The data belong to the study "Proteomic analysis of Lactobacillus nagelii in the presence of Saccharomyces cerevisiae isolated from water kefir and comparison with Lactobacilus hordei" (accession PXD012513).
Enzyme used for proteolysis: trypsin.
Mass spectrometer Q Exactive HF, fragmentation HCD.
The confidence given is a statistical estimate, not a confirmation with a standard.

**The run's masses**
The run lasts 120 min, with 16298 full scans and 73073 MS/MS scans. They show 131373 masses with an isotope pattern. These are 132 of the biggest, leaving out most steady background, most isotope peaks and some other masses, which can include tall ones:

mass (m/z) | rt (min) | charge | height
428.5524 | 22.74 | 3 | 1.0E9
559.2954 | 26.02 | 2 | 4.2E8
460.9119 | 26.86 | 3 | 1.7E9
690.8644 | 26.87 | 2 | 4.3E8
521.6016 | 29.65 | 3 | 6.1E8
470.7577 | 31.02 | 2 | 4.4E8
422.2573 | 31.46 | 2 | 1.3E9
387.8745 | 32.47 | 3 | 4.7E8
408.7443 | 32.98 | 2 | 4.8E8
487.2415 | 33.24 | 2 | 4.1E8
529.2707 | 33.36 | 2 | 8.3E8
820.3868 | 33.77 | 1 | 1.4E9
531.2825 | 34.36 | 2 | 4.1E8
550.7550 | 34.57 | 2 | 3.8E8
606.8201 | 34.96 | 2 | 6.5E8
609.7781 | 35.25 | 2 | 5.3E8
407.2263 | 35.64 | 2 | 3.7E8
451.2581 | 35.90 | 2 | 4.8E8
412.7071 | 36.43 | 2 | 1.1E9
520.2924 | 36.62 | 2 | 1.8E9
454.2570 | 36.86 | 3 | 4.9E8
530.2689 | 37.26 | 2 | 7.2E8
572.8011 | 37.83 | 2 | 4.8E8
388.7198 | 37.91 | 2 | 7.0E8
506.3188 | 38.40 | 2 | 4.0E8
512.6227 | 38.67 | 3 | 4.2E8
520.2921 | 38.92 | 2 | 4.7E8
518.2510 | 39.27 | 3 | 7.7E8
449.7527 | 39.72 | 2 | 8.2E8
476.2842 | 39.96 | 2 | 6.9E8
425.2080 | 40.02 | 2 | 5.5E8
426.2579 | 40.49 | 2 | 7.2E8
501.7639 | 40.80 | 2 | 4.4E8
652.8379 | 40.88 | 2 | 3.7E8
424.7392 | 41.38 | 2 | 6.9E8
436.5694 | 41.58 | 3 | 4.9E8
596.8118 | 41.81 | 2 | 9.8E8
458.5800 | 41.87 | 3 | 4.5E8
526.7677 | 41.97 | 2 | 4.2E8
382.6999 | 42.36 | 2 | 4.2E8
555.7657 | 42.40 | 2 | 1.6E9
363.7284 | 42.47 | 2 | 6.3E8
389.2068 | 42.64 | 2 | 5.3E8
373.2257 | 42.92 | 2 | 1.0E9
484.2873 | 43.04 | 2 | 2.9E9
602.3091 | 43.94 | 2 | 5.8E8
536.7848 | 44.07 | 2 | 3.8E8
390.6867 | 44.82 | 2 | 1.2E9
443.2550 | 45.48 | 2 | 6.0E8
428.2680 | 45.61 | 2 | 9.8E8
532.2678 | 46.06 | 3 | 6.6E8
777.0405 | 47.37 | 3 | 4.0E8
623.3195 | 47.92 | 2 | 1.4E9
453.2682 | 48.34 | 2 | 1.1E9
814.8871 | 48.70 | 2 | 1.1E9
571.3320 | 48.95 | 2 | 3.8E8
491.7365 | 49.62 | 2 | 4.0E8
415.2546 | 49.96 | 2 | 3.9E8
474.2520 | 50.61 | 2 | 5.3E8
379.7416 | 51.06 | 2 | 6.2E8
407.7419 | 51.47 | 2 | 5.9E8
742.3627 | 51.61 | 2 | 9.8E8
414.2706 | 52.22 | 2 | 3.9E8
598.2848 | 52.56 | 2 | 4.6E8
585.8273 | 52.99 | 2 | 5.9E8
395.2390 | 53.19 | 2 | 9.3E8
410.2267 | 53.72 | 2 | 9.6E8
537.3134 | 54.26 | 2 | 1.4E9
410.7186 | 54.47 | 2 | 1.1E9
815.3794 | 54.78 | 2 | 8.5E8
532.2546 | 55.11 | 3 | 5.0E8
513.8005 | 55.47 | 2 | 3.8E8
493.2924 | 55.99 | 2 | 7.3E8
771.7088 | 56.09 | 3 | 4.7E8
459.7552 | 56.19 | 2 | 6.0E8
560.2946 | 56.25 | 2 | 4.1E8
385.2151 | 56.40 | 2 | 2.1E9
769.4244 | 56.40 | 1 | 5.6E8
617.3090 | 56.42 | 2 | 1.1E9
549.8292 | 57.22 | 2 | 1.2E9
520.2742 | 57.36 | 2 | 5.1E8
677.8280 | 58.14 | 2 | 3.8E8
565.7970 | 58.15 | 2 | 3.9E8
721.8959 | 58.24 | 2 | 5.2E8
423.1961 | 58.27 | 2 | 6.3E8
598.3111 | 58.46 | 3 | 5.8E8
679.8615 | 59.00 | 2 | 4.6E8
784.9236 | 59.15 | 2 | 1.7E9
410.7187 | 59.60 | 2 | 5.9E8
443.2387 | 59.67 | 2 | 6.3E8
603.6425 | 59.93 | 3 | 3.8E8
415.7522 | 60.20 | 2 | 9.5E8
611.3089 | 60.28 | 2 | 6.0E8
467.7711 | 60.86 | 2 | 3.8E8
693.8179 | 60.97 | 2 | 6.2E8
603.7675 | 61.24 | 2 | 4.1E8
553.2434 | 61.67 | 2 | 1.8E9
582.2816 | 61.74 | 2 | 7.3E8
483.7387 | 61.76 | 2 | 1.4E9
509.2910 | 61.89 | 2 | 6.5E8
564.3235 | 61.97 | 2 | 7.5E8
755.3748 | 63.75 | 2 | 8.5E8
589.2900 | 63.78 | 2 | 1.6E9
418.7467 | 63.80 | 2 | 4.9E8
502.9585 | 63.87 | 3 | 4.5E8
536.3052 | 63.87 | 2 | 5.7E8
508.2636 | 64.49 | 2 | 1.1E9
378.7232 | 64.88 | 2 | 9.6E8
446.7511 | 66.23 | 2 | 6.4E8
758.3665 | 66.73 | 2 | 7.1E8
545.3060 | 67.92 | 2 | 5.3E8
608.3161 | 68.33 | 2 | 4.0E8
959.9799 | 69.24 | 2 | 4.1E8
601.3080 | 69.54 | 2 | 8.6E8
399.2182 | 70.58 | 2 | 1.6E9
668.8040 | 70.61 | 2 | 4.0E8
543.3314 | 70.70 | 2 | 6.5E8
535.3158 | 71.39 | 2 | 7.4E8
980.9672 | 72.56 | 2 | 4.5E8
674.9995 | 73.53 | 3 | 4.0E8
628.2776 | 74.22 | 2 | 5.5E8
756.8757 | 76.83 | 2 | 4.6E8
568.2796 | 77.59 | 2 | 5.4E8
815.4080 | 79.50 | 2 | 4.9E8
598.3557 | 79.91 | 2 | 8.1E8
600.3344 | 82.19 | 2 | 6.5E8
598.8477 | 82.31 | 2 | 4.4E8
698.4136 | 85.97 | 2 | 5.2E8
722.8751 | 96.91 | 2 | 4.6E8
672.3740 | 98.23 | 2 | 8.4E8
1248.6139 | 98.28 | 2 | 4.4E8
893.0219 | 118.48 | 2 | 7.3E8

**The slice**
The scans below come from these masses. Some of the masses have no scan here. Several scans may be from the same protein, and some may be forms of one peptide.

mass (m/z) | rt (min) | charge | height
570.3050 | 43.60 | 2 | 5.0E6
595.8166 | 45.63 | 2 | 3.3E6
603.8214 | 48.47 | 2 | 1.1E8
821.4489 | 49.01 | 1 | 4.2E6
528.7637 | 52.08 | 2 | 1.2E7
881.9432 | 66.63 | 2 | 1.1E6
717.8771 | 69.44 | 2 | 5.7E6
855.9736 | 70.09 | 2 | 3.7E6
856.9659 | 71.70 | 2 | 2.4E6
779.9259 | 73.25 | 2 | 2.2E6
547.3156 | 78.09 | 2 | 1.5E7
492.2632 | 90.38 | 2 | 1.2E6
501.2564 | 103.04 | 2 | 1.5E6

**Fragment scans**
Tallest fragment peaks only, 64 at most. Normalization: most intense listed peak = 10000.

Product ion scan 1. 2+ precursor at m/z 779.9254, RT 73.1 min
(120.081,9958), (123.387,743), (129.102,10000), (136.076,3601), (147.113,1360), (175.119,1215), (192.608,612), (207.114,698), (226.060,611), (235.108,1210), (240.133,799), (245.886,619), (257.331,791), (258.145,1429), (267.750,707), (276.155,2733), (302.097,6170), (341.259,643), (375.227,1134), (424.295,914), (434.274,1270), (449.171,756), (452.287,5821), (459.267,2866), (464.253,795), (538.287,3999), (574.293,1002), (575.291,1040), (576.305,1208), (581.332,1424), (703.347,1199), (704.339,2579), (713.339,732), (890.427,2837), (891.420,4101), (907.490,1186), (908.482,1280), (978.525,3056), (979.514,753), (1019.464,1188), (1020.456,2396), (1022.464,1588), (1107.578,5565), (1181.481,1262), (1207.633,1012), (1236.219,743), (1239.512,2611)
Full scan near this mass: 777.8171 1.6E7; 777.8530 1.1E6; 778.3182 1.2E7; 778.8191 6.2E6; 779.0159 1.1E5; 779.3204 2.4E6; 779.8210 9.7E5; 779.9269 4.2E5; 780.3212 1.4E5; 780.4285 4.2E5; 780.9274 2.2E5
Proposed peptide: (-17.03)-QLKVEAGQAIYVEK
Match probability: 0.99
Competing matches: none in contention
Peak assignments:
(120.081,9958) <unassigned>, (123.387,743) <unassigned>, (129.102,10000) <y1-H2O>, (136.076,3601) <immonium Y>, (147.113,1360) <y1>, (175.119,1215) <unassigned>, (192.608,612) <unassigned>, (207.114,698) <b2-H2O>, (226.060,611) <unassigned>, (235.108,1210) <unassigned>, (240.133,799) <unassigned>, (245.886,619) <unassigned>, (257.331,791) <unassigned>, (258.145,1429) <y2-H2O>, (267.750,707) <unassigned>, (276.155,2733) <y2>, (302.097,6170) <unassigned>, (341.259,643) <unassigned>, (375.227,1134) <y3>, (424.295,914) <a4>, (434.274,1270) <b4-H2O>, (449.171,756) <unassigned>, (452.287,5821) <b4>, (459.267,2866) <unassigned>, (464.253,795) <unassigned>, (538.287,3999) <y4>, (574.293,1002) <unassigned>, (575.291,1040) <unassigned>, (576.305,1208) <unassigned>, (581.332,1424) <b5>, (703.347,1199) <unassigned>, (704.339,2579) <unassigned>, (713.339,732) <unassigned>, (890.427,2837) <unassigned>, (891.420,4101) <unassigned>, (907.490,1186) <y8>, (908.482,1280) <b9>, (978.525,3056) <y9>, (979.514,753) <unassigned>, (1019.464,1188) <unassigned>, (1020.456,2396) <unassigned>, (1022.464,1588) <unassigned>, (1107.578,5565) <y10>, (1181.481,1262) <unassigned>, (1207.633,1012) <unassigned>, (1236.219,743) <unassigned>, (1239.512,2611) <unassigned>

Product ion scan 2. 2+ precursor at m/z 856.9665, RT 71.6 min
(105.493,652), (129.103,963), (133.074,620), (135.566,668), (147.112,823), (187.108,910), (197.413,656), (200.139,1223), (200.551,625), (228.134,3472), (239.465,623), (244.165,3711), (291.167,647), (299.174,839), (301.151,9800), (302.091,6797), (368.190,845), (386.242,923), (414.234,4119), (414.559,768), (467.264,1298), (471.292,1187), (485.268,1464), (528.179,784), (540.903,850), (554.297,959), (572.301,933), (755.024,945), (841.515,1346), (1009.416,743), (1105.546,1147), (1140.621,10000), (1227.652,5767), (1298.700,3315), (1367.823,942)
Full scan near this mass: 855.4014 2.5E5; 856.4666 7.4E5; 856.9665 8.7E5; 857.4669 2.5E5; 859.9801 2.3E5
Proposed peptide: SVNLASPSN(+0.98)GVTIVQPK with an M+1 precursor
Match probability: 0.90
Competing matches: none in contention
Peak assignments:
(105.493,652) <unassigned>, (129.103,963) <y1-H2O>, (133.074,620) <unassigned>, (135.566,668) <unassigned>, (147.112,823) <y1>, (187.108,910) <b2>, (197.413,656) <unassigned>, (200.139,1223) <NL-CO internal>, (200.551,625) <unassigned>, (228.134,3472) <NL internal>, (239.465,623) <unassigned>, (244.165,3711) <y2>, (291.167,647) <unassigned>, (299.174,839) <unassigned>, (301.151,9800) <b3>, (302.091,6797) <unassigned>, (368.190,845) <unassigned>, (386.242,923) <a4>, (414.234,4119) <b4>, (414.559,768) <unassigned>, (467.264,1298) <b5-H2O>, (471.292,1187) <y4>, (485.268,1464) <b5>, (528.179,784) <unassigned>, (540.903,850) <unassigned>, (554.297,959) <b6-H2O>, (572.301,933) <b6>, (755.024,945) <unassigned>, (841.515,1346) <y8>, (1009.416,743) <unassigned>, (1105.546,1147) <unassigned>, (1140.621,10000) <y11>, (1227.652,5767) <y12>, (1298.700,3315) <y13>, (1367.823,942) <unassigned>

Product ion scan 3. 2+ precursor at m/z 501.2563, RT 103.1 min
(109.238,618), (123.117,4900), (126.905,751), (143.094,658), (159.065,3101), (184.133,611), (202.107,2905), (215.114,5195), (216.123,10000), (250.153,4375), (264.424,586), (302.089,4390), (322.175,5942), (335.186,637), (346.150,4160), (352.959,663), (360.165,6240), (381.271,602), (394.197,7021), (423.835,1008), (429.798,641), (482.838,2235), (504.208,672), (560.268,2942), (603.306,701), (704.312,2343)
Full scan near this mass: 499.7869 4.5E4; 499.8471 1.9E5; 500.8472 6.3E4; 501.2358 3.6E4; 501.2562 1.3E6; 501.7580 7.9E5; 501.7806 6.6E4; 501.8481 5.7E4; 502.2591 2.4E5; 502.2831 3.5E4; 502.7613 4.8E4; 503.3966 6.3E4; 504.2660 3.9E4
Proposed peptide: unknown

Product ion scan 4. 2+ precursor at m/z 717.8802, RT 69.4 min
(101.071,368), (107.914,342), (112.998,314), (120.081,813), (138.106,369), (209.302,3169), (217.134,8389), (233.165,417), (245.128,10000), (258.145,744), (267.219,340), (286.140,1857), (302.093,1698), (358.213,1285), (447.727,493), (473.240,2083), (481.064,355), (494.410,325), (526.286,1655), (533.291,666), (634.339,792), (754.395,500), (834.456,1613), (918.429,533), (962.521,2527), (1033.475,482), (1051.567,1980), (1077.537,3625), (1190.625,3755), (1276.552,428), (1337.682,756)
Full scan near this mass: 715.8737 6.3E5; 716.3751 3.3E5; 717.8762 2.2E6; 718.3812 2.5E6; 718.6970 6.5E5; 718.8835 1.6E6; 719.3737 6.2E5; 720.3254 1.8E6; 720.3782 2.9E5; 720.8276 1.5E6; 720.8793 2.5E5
Proposed peptide: PFIDGATVTGTVEK
Match probability: 0.99
Competing matches: none in contention
Peak assignments:
(101.071,368) <unassigned>, (107.914,342) <unassigned>, (112.998,314) <unassigned>, (120.081,813) <immonium F>, (138.106,369) <unassigned>, (209.302,3169) <unassigned>, (217.134,8389) <a2>, (233.165,417) <unassigned>, (245.128,10000) <b2>, (258.145,744) <y2-H2O>, (267.219,340) <unassigned>, (286.140,1857) <IDG internal>, (302.093,1698) <unassigned>, (358.213,1285) <b3>, (447.727,493) <unassigned>, (473.240,2083) <b4>, (481.064,355) <unassigned>, (494.410,325) <unassigned>, (526.286,1655) <unassigned>, (533.291,666) <y5>, (634.339,792) <y6>, (754.395,500) <unassigned>, (834.456,1613) <y8>, (918.429,533) <unassigned>, (962.521,2527) <y10>, (1033.475,482) <unassigned>, (1051.567,1980) <unassigned>, (1077.537,3625) <y11>, (1190.625,3755) <y12>, (1276.552,428) <unassigned>, (1337.682,756) <y13>

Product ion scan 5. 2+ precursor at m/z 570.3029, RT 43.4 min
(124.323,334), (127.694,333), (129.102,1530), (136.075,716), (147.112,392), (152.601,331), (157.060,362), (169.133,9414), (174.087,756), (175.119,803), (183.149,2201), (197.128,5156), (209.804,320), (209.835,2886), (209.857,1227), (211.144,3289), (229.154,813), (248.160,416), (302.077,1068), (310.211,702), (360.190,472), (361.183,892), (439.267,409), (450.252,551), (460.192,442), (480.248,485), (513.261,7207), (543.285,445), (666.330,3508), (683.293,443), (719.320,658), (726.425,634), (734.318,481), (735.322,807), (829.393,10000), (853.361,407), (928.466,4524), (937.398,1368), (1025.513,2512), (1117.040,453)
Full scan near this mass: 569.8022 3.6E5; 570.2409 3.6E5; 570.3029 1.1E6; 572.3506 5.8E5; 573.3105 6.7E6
Proposed peptide: IPVYSETTTK with an M+1 precursor
Match probability: 0.99
Competing matches: none in contention
Peak assignments:
(124.323,334) <unassigned>, (127.694,333) <unassigned>, (129.102,1530) <y1-H2O>, (136.075,716) <immonium Y>, (147.112,392) <y1>, (152.601,331) <unassigned>, (157.060,362) <unassigned>, (169.133,9414) <PV-CO internal>, (174.087,756) <unassigned>, (175.119,803) <unassigned>, (183.149,2201) <a2>, (197.128,5156) <PV internal>, (209.804,320) <unassigned>, (209.835,2886) <unassigned>, (209.857,1227) <unassigned>, (211.144,3289) <b2>, (229.154,813) <unassigned>, (248.160,416) <y2>, (302.077,1068) <unassigned>, (310.211,702) <b3>, (360.190,472) <PVY internal>, (361.183,892) <unassigned>, (439.267,409) <unassigned>, (450.252,551) <y4>, (460.192,442) <unassigned>, (480.248,485) <unassigned>, (513.261,7207) <y9(2+)>, (543.285,445) <unassigned>, (666.330,3508) <y6>, (683.293,443) <unassigned>, (719.320,658) <unassigned>, (726.425,634) <unassigned>, (734.318,481) <unassigned>, (735.322,807) <unassigned>, (829.393,10000) <y7>, (853.361,407) <unassigned>, (928.466,4524) <y8>, (937.398,1368) <unassigned>, (1025.513,2512) <y9>, (1117.040,453) <unassigned>

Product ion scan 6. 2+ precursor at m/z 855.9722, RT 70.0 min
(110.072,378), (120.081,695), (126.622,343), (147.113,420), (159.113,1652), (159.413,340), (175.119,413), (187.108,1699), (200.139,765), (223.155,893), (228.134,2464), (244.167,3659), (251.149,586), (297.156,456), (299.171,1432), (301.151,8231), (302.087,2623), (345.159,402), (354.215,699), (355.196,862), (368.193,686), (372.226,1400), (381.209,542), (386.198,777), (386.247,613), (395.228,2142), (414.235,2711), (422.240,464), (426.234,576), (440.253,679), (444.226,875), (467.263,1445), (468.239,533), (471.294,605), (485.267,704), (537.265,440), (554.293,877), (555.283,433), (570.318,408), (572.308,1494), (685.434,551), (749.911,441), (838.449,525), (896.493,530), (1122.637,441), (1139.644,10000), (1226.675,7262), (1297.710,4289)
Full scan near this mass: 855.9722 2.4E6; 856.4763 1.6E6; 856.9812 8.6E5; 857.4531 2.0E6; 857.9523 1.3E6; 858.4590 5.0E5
Proposed peptide: SVNLASPSNGVTIVQPK
Match probability: 0.99
Competing matches: none in contention
Peak assignments:
(110.072,378) <unassigned>, (120.081,695) <unassigned>, (126.622,343) <unassigned>, (147.113,420) <y1>, (159.113,1652) <a2>, (159.413,340) <unassigned>, (175.119,413) <unassigned>, (187.108,1699) <b2>, (200.139,765) <NL-CO internal>, (223.155,893) <unassigned>, (228.134,2464) <NL internal>, (244.167,3659) <y2>, (251.149,586) <unassigned>, (297.156,456) <unassigned>, (299.171,1432) <NLA internal>, (301.151,8231) <b3>, (302.087,2623) <unassigned>, (345.159,402) <unassigned>, (354.215,699) <y3-H2O>, (355.196,862) <y3-NH3>, (368.193,686) <unassigned>, (372.226,1400) <y3>, (381.209,542) <unassigned>, (386.198,777) <unassigned>, (386.247,613) <unassigned>, (395.228,2142) <unassigned>, (414.235,2711) <b4>, (422.240,464) <unassigned>, (426.234,576) <unassigned>, (440.253,679) <unassigned>, (444.226,875) <unassigned>, (467.263,1445) <b5-H2O>, (468.239,533) <unassigned>, (471.294,605) <y4>, (485.267,704) <b5>, (537.265,440) <unassigned>, (554.293,877) <b6-H2O>, (555.283,433) <b6-NH3>, (570.318,408) <y11(2+)>, (572.308,1494) <b6>, (685.434,551) <y6>, (749.911,441) <unassigned>, (838.449,525) <unassigned>, (896.493,530) <unassigned>, (1122.637,441) <unassigned>, (1139.644,10000) <y11>, (1226.675,7262) <y12>, (1297.710,4289) <y13>

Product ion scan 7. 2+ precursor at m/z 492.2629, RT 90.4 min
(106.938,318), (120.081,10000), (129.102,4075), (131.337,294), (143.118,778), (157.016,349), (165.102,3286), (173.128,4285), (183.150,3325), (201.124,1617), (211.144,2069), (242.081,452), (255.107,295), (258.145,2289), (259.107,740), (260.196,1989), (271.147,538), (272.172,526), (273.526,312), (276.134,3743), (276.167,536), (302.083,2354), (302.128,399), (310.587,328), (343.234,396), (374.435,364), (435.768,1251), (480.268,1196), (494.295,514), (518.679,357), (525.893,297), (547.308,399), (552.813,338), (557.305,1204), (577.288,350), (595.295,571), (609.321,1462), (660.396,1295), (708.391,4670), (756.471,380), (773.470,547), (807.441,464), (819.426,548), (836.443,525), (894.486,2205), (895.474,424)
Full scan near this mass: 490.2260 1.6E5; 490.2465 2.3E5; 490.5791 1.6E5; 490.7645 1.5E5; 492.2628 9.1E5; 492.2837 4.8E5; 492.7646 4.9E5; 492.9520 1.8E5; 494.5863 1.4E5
Proposed peptide: FQVDSFKL
Match probability: 0.99
Competing matches: none in contention
Peak assignments:
(106.938,318) <unassigned>, (120.081,10000) <immonium F>, (129.102,4075) <unassigned>, (131.337,294) <unassigned>, (143.118,778) <unassigned>, (157.016,349) <unassigned>, (165.102,3286) <unassigned>, (173.128,4285) <unassigned>, (183.150,3325) <unassigned>, (201.124,1617) <unassigned>, (211.144,2069) <unassigned>, (242.081,452) <unassigned>, (255.107,295) <unassigned>, (258.145,2289) <unassigned>, (259.107,740) <b2-NH3>, (260.196,1989) <y2>, (271.147,538) <unassigned>, (272.172,526) <unassigned>, (273.526,312) <unassigned>, (276.134,3743) <b2>, (276.167,536) <unassigned>, (302.083,2354) <unassigned>, (302.128,399) <unassigned>, (310.587,328) <unassigned>, (343.234,396) <unassigned>, (374.435,364) <unassigned>, (435.768,1251) <unassigned>, (480.268,1196) <unassigned>, (494.295,514) <y4>, (518.679,357) <unassigned>, (525.893,297) <unassigned>, (547.308,399) <unassigned>, (552.813,338) <unassigned>, (557.305,1204) <unassigned>, (577.288,350) <unassigned>, (595.295,571) <unassigned>, (609.321,1462) <y5>, (660.396,1295) <unassigned>, (708.391,4670) <y6>, (756.471,380) <unassigned>, (773.470,547) <unassigned>, (807.441,464) <unassigned>, (819.426,548) <y7-NH3>, (836.443,525) <y7>, (894.486,2205) <unassigned>, (895.474,424) <unassigned>

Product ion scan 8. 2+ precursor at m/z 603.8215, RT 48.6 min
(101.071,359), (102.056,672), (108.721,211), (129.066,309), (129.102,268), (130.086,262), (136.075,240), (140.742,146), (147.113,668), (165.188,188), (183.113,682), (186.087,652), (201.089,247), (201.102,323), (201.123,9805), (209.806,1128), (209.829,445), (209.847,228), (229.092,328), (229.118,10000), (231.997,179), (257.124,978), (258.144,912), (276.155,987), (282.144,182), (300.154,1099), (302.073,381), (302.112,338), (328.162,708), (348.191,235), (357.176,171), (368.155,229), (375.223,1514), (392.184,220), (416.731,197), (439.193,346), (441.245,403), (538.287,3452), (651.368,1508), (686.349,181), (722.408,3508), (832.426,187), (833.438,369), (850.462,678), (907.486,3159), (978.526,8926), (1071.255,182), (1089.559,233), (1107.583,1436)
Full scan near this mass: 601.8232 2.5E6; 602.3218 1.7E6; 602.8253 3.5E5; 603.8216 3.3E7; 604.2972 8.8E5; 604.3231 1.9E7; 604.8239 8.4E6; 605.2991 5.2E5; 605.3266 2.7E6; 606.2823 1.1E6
Relative to scan 1, this peptide measures about 352.21 Da lighter. Shared peaks include scan 1's y1, y2, y3, y4, y8 and y9. Moved by the same mass: scan 1's b5 to 229.12 (b2 here).
Proposed peptide: VEAGQAIYVEK
Match probability: 0.99
Competing matches: none in contention
Peak assignments:
(101.071,359) <immonium Q>, (102.056,672) <immonium E>, (108.721,211) <unassigned>, (129.066,309) <AG internal>, (129.102,268) <y1-H2O>, (130.086,262) <y1-NH3>, (136.075,240) <immonium Y>, (140.742,146) <unassigned>, (147.113,668) <y1>, (165.188,188) <unassigned>, (183.113,682) <unassigned>, (186.087,652) <GQ internal>, (201.089,247) <EA internal>, (201.102,323) <unassigned>, (201.123,9805) <a2>, (209.806,1128) <unassigned>, (209.829,445) <unassigned>, (209.847,228) <unassigned>, (229.092,328) <unassigned>, (229.118,10000) <b2>, (231.997,179) <unassigned>, (257.124,978) <AGQ internal>, (258.144,912) <y2-H2O>, (276.155,987) <y2>, (282.144,182) <b3-H2O>, (300.154,1099) <b3>, (302.073,381) <unassigned>, (302.112,338) <unassigned>, (328.162,708) <AGQA internal>, (348.191,235) <AIY internal>, (357.176,171) <b4>, (368.155,229) <unassigned>, (375.223,1514) <y3>, (392.184,220) <YVE internal>, (416.731,197) <y7-H2O(2+)>, (439.193,346) <unassigned>, (441.245,403) <unassigned>, (538.287,3452) <y4>, (651.368,1508) <y5>, (686.349,181) <unassigned>, (722.408,3508) <y6>, (832.426,187) <b8>, (833.438,369) <y7-NH3>, (850.462,678) <y7>, (907.486,3159) <y8>, (978.526,8926) <y9>, (1071.255,182) <unassigned>, (1089.559,233) <y10-H2O>, (1107.583,1436) <unassigned>

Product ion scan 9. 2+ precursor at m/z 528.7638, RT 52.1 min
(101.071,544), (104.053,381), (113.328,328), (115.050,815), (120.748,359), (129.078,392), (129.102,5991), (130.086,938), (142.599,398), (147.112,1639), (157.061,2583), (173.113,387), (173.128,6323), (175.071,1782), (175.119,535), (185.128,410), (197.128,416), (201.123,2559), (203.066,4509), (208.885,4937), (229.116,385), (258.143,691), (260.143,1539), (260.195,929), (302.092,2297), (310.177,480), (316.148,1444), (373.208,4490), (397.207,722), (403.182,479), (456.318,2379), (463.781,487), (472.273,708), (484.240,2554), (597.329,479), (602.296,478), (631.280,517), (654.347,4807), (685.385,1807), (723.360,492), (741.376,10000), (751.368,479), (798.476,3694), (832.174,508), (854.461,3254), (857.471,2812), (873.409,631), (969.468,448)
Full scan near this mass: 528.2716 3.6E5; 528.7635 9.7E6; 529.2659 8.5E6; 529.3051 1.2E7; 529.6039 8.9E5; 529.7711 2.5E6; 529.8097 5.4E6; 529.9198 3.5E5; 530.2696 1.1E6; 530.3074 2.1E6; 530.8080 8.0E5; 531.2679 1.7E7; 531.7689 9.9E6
Proposed peptide: SDLSGISSYK
Match probability: 0.99
Competing matches: none in contention
Peak assignments:
(101.071,544) <unassigned>, (104.053,381) <unassigned>, (113.328,328) <unassigned>, (115.050,815) <unassigned>, (120.748,359) <unassigned>, (129.078,392) <unassigned>, (129.102,5991) <y1-H2O>, (130.086,938) <y1-NH3>, (142.599,398) <unassigned>, (147.112,1639) <y1>, (157.061,2583) <unassigned>, (173.113,387) <unassigned>, (173.128,6323) <unassigned>, (175.071,1782) <a2>, (175.119,535) <unassigned>, (185.128,410) <unassigned>, (197.128,416) <unassigned>, (201.123,2559) <unassigned>, (203.066,4509) <b2>, (208.885,4937) <unassigned>, (229.116,385) <unassigned>, (258.143,691) <unassigned>, (260.143,1539) <unassigned>, (260.195,929) <unassigned>, (302.092,2297) <unassigned>, (310.177,480) <y2>, (316.148,1444) <b3>, (373.208,4490) <unassigned>, (397.207,722) <y3>, (403.182,479) <b4>, (456.318,2379) <unassigned>, (463.781,487) <unassigned>, (472.273,708) <unassigned>, (484.240,2554) <y4>, (597.329,479) <y5>, (602.296,478) <unassigned>, (631.280,517) <unassigned>, (654.347,4807) <y6>, (685.385,1807) <unassigned>, (723.360,492) <y7-H2O>, (741.376,10000) <y7>, (751.368,479) <unassigned>, (798.476,3694) <unassigned>, (832.174,508) <unassigned>, (854.461,3254) <y8>, (857.471,2812) <unassigned>, (873.409,631) <unassigned>, (969.468,448) <unassigned>
Further peaks fit a co-eluting peptide: SLGNTIVPEK (2+, m/z 529.30): 201.12 -> b2; 258.14 -> b3; 373.21 -> y3; 472.27 -> y4; 685.39 -> b7; 857.47 -> y8

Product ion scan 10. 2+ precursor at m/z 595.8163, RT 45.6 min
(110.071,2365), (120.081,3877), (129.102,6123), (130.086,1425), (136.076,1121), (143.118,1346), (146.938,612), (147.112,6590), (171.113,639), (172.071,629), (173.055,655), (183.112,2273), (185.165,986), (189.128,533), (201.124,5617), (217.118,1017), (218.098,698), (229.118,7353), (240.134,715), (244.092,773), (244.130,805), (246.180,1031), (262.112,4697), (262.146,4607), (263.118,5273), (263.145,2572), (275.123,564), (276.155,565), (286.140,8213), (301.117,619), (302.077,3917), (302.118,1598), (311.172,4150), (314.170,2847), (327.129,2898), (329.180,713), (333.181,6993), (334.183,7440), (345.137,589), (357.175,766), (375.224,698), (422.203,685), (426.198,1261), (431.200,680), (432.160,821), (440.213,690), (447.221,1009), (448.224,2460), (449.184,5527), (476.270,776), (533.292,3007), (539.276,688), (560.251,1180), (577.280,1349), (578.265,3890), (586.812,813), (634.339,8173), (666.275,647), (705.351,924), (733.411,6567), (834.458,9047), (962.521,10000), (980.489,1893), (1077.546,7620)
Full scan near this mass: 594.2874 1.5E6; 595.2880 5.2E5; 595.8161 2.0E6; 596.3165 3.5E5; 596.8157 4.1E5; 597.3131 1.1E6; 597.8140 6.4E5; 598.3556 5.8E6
Relative to scan 4, the neutral mass is about 244.13 Da lighter. Shared peaks include that scan's y5, y6, y8, y10 and y11. Moved by the same mass: that scan's b4 to 229.12 (b2 here).
Proposed peptide: IDGATVTGTVEK
Match probability: 0.99
Competing matches: none in contention
Peak assignments:
(110.071,2365) <unassigned>, (120.081,3877) <unassigned>, (129.102,6123) <y1-H2O>, (130.086,1425) <y1-NH3>, (136.076,1121) <unassigned>, (143.118,1346) <unassigned>, (146.938,612) <unassigned>, (147.112,6590) <y1>, (171.113,639) <unassigned>, (172.071,629) <unassigned>, (173.055,655) <DG internal>, (183.112,2273) <unassigned>, (185.165,986) <unassigned>, (189.128,533) <unassigned>, (201.124,5617) <a2>, (217.118,1017) <unassigned>, (218.098,698) <unassigned>, (229.118,7353) <b2>, (240.134,715) <unassigned>, (244.092,773) <DGA internal>, (244.130,805) <unassigned>, (246.180,1031) <unassigned>, (262.112,4697) <unassigned>, (262.146,4607) <unassigned>, (263.118,5273) <unassigned>, (263.145,2572) <unassigned>, (275.123,564) <unassigned>, (276.155,565) <y2>, (286.140,8213) <b3>, (301.117,619) <unassigned>, (302.077,3917) <unassigned>, (302.118,1598) <unassigned>, (311.172,4150) <unassigned>, (314.170,2847) <unassigned>, (327.129,2898) <unassigned>, (329.180,713) <a4>, (333.181,6993) <unassigned>, (334.183,7440) <unassigned>, (345.137,589) <unassigned>, (357.175,766) <b4>, (375.224,698) <y3>, (422.203,685) <unassigned>, (426.198,1261) <unassigned>, (431.200,680) <unassigned>, (432.160,821) <unassigned>, (440.213,690) <b5-H2O>, (447.221,1009) <unassigned>, (448.224,2460) <unassigned>, (449.184,5527) <unassigned>, (476.270,776) <y4>, (533.292,3007) <y5>, (539.276,688) <y11(2+)>, (560.251,1180) <unassigned>, (577.280,1349) <unassigned>, (578.265,3890) <unassigned>, (586.812,813) <precursor-H2O(2+)>, (634.339,8173) <y6>, (666.275,647) <unassigned>, (705.351,924) <unassigned>, (733.411,6567) <y7>, (834.458,9047) <y8>, (962.521,10000) <y10>, (980.489,1893) <unassigned>, (1077.546,7620) <y11>

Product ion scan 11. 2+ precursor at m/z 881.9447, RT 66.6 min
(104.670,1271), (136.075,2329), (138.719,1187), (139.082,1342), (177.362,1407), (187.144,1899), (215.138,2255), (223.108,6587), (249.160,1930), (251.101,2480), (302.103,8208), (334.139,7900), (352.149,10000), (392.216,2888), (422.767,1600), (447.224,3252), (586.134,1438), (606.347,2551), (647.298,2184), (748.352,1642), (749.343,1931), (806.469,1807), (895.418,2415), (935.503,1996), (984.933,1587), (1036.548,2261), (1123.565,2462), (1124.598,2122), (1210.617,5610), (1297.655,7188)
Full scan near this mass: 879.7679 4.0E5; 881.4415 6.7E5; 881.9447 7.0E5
Proposed peptide: SYTLSSSTETVTLSGTK with an M+1 precursor
Match probability: 0.99
Competing matches: none in contention
Peak assignments:
(104.670,1271) <unassigned>, (136.075,2329) <immonium Y>, (138.719,1187) <unassigned>, (139.082,1342) <unassigned>, (177.362,1407) <unassigned>, (187.144,1899) <TL-CO internal>, (215.138,2255) <TL internal>, (223.108,6587) <a2>, (249.160,1930) <unassigned>, (251.101,2480) <b2>, (302.103,8208) <unassigned>, (334.139,7900) <b3-H2O>, (352.149,10000) <b3>, (392.216,2888) <y4>, (422.767,1600) <unassigned>, (447.224,3252) <b4-H2O>, (586.134,1438) <unassigned>, (606.347,2551) <y6>, (647.298,2184) <unassigned>, (748.352,1642) <unassigned>, (749.343,1931) <unassigned>, (806.469,1807) <y8>, (895.418,2415) <unassigned>, (935.503,1996) <y9>, (984.933,1587) <unassigned>, (1036.548,2261) <y10>, (1123.565,2462) <y11>, (1124.598,2122) <unassigned>, (1210.617,5610) <y12>, (1297.655,7188) <y13>

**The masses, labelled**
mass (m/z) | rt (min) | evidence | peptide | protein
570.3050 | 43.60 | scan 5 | IPVYSETTTK with an M+1 precursor | Cell surface protein (A0A3S6QQD9)
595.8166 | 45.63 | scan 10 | IDGATVTGTVEK | rplU
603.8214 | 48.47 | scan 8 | VEAGQAIYVEK | rplU
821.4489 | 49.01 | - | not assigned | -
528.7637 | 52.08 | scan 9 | SDLSGISSYK | Cell surface protein (A0A3S6QQD9)
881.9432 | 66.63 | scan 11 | SYTLSSSTETVTLSGTK with an M+1 precursor | Cell surface protein (A0A3S6QQD9)
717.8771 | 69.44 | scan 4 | PFIDGATVTGTVEK | rplU
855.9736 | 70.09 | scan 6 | SVNLASPSNGVTIVQPK | Cell surface protein (A0A3S6QQD9)
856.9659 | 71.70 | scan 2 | SVNLASPSN(+0.98)GVTIVQPK with an M+1 precursor | Cell surface protein (A0A3S6QQD9)
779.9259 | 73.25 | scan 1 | (-17.03)-QLKVEAGQAIYVEK | rplU
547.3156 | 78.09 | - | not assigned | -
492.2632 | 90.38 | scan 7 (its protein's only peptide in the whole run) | FQVDSFKL | Chemotaxis protein (A0A3Q8CAN0) (rests on one peptide)
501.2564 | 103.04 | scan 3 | not assigned | -

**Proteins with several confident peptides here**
- Scans 1, 4, 8 and 10: 4 peptides of Large ribosomal subunit protein bL21 (rplU, A0A3Q8C9S8, Liquorilactobacillus hordei). These scans cover residues 11-24 and 51-64 of its 102 residues.
- Scans 2, 5, 6, 9 and 11: 4 peptides of Cell surface protein (BSQ49_08600, A0A3S6QQD9, Liquorilactobacillus hordei). These scans cover residues 227-236, 253-279 and 294-310 of its 373 residues.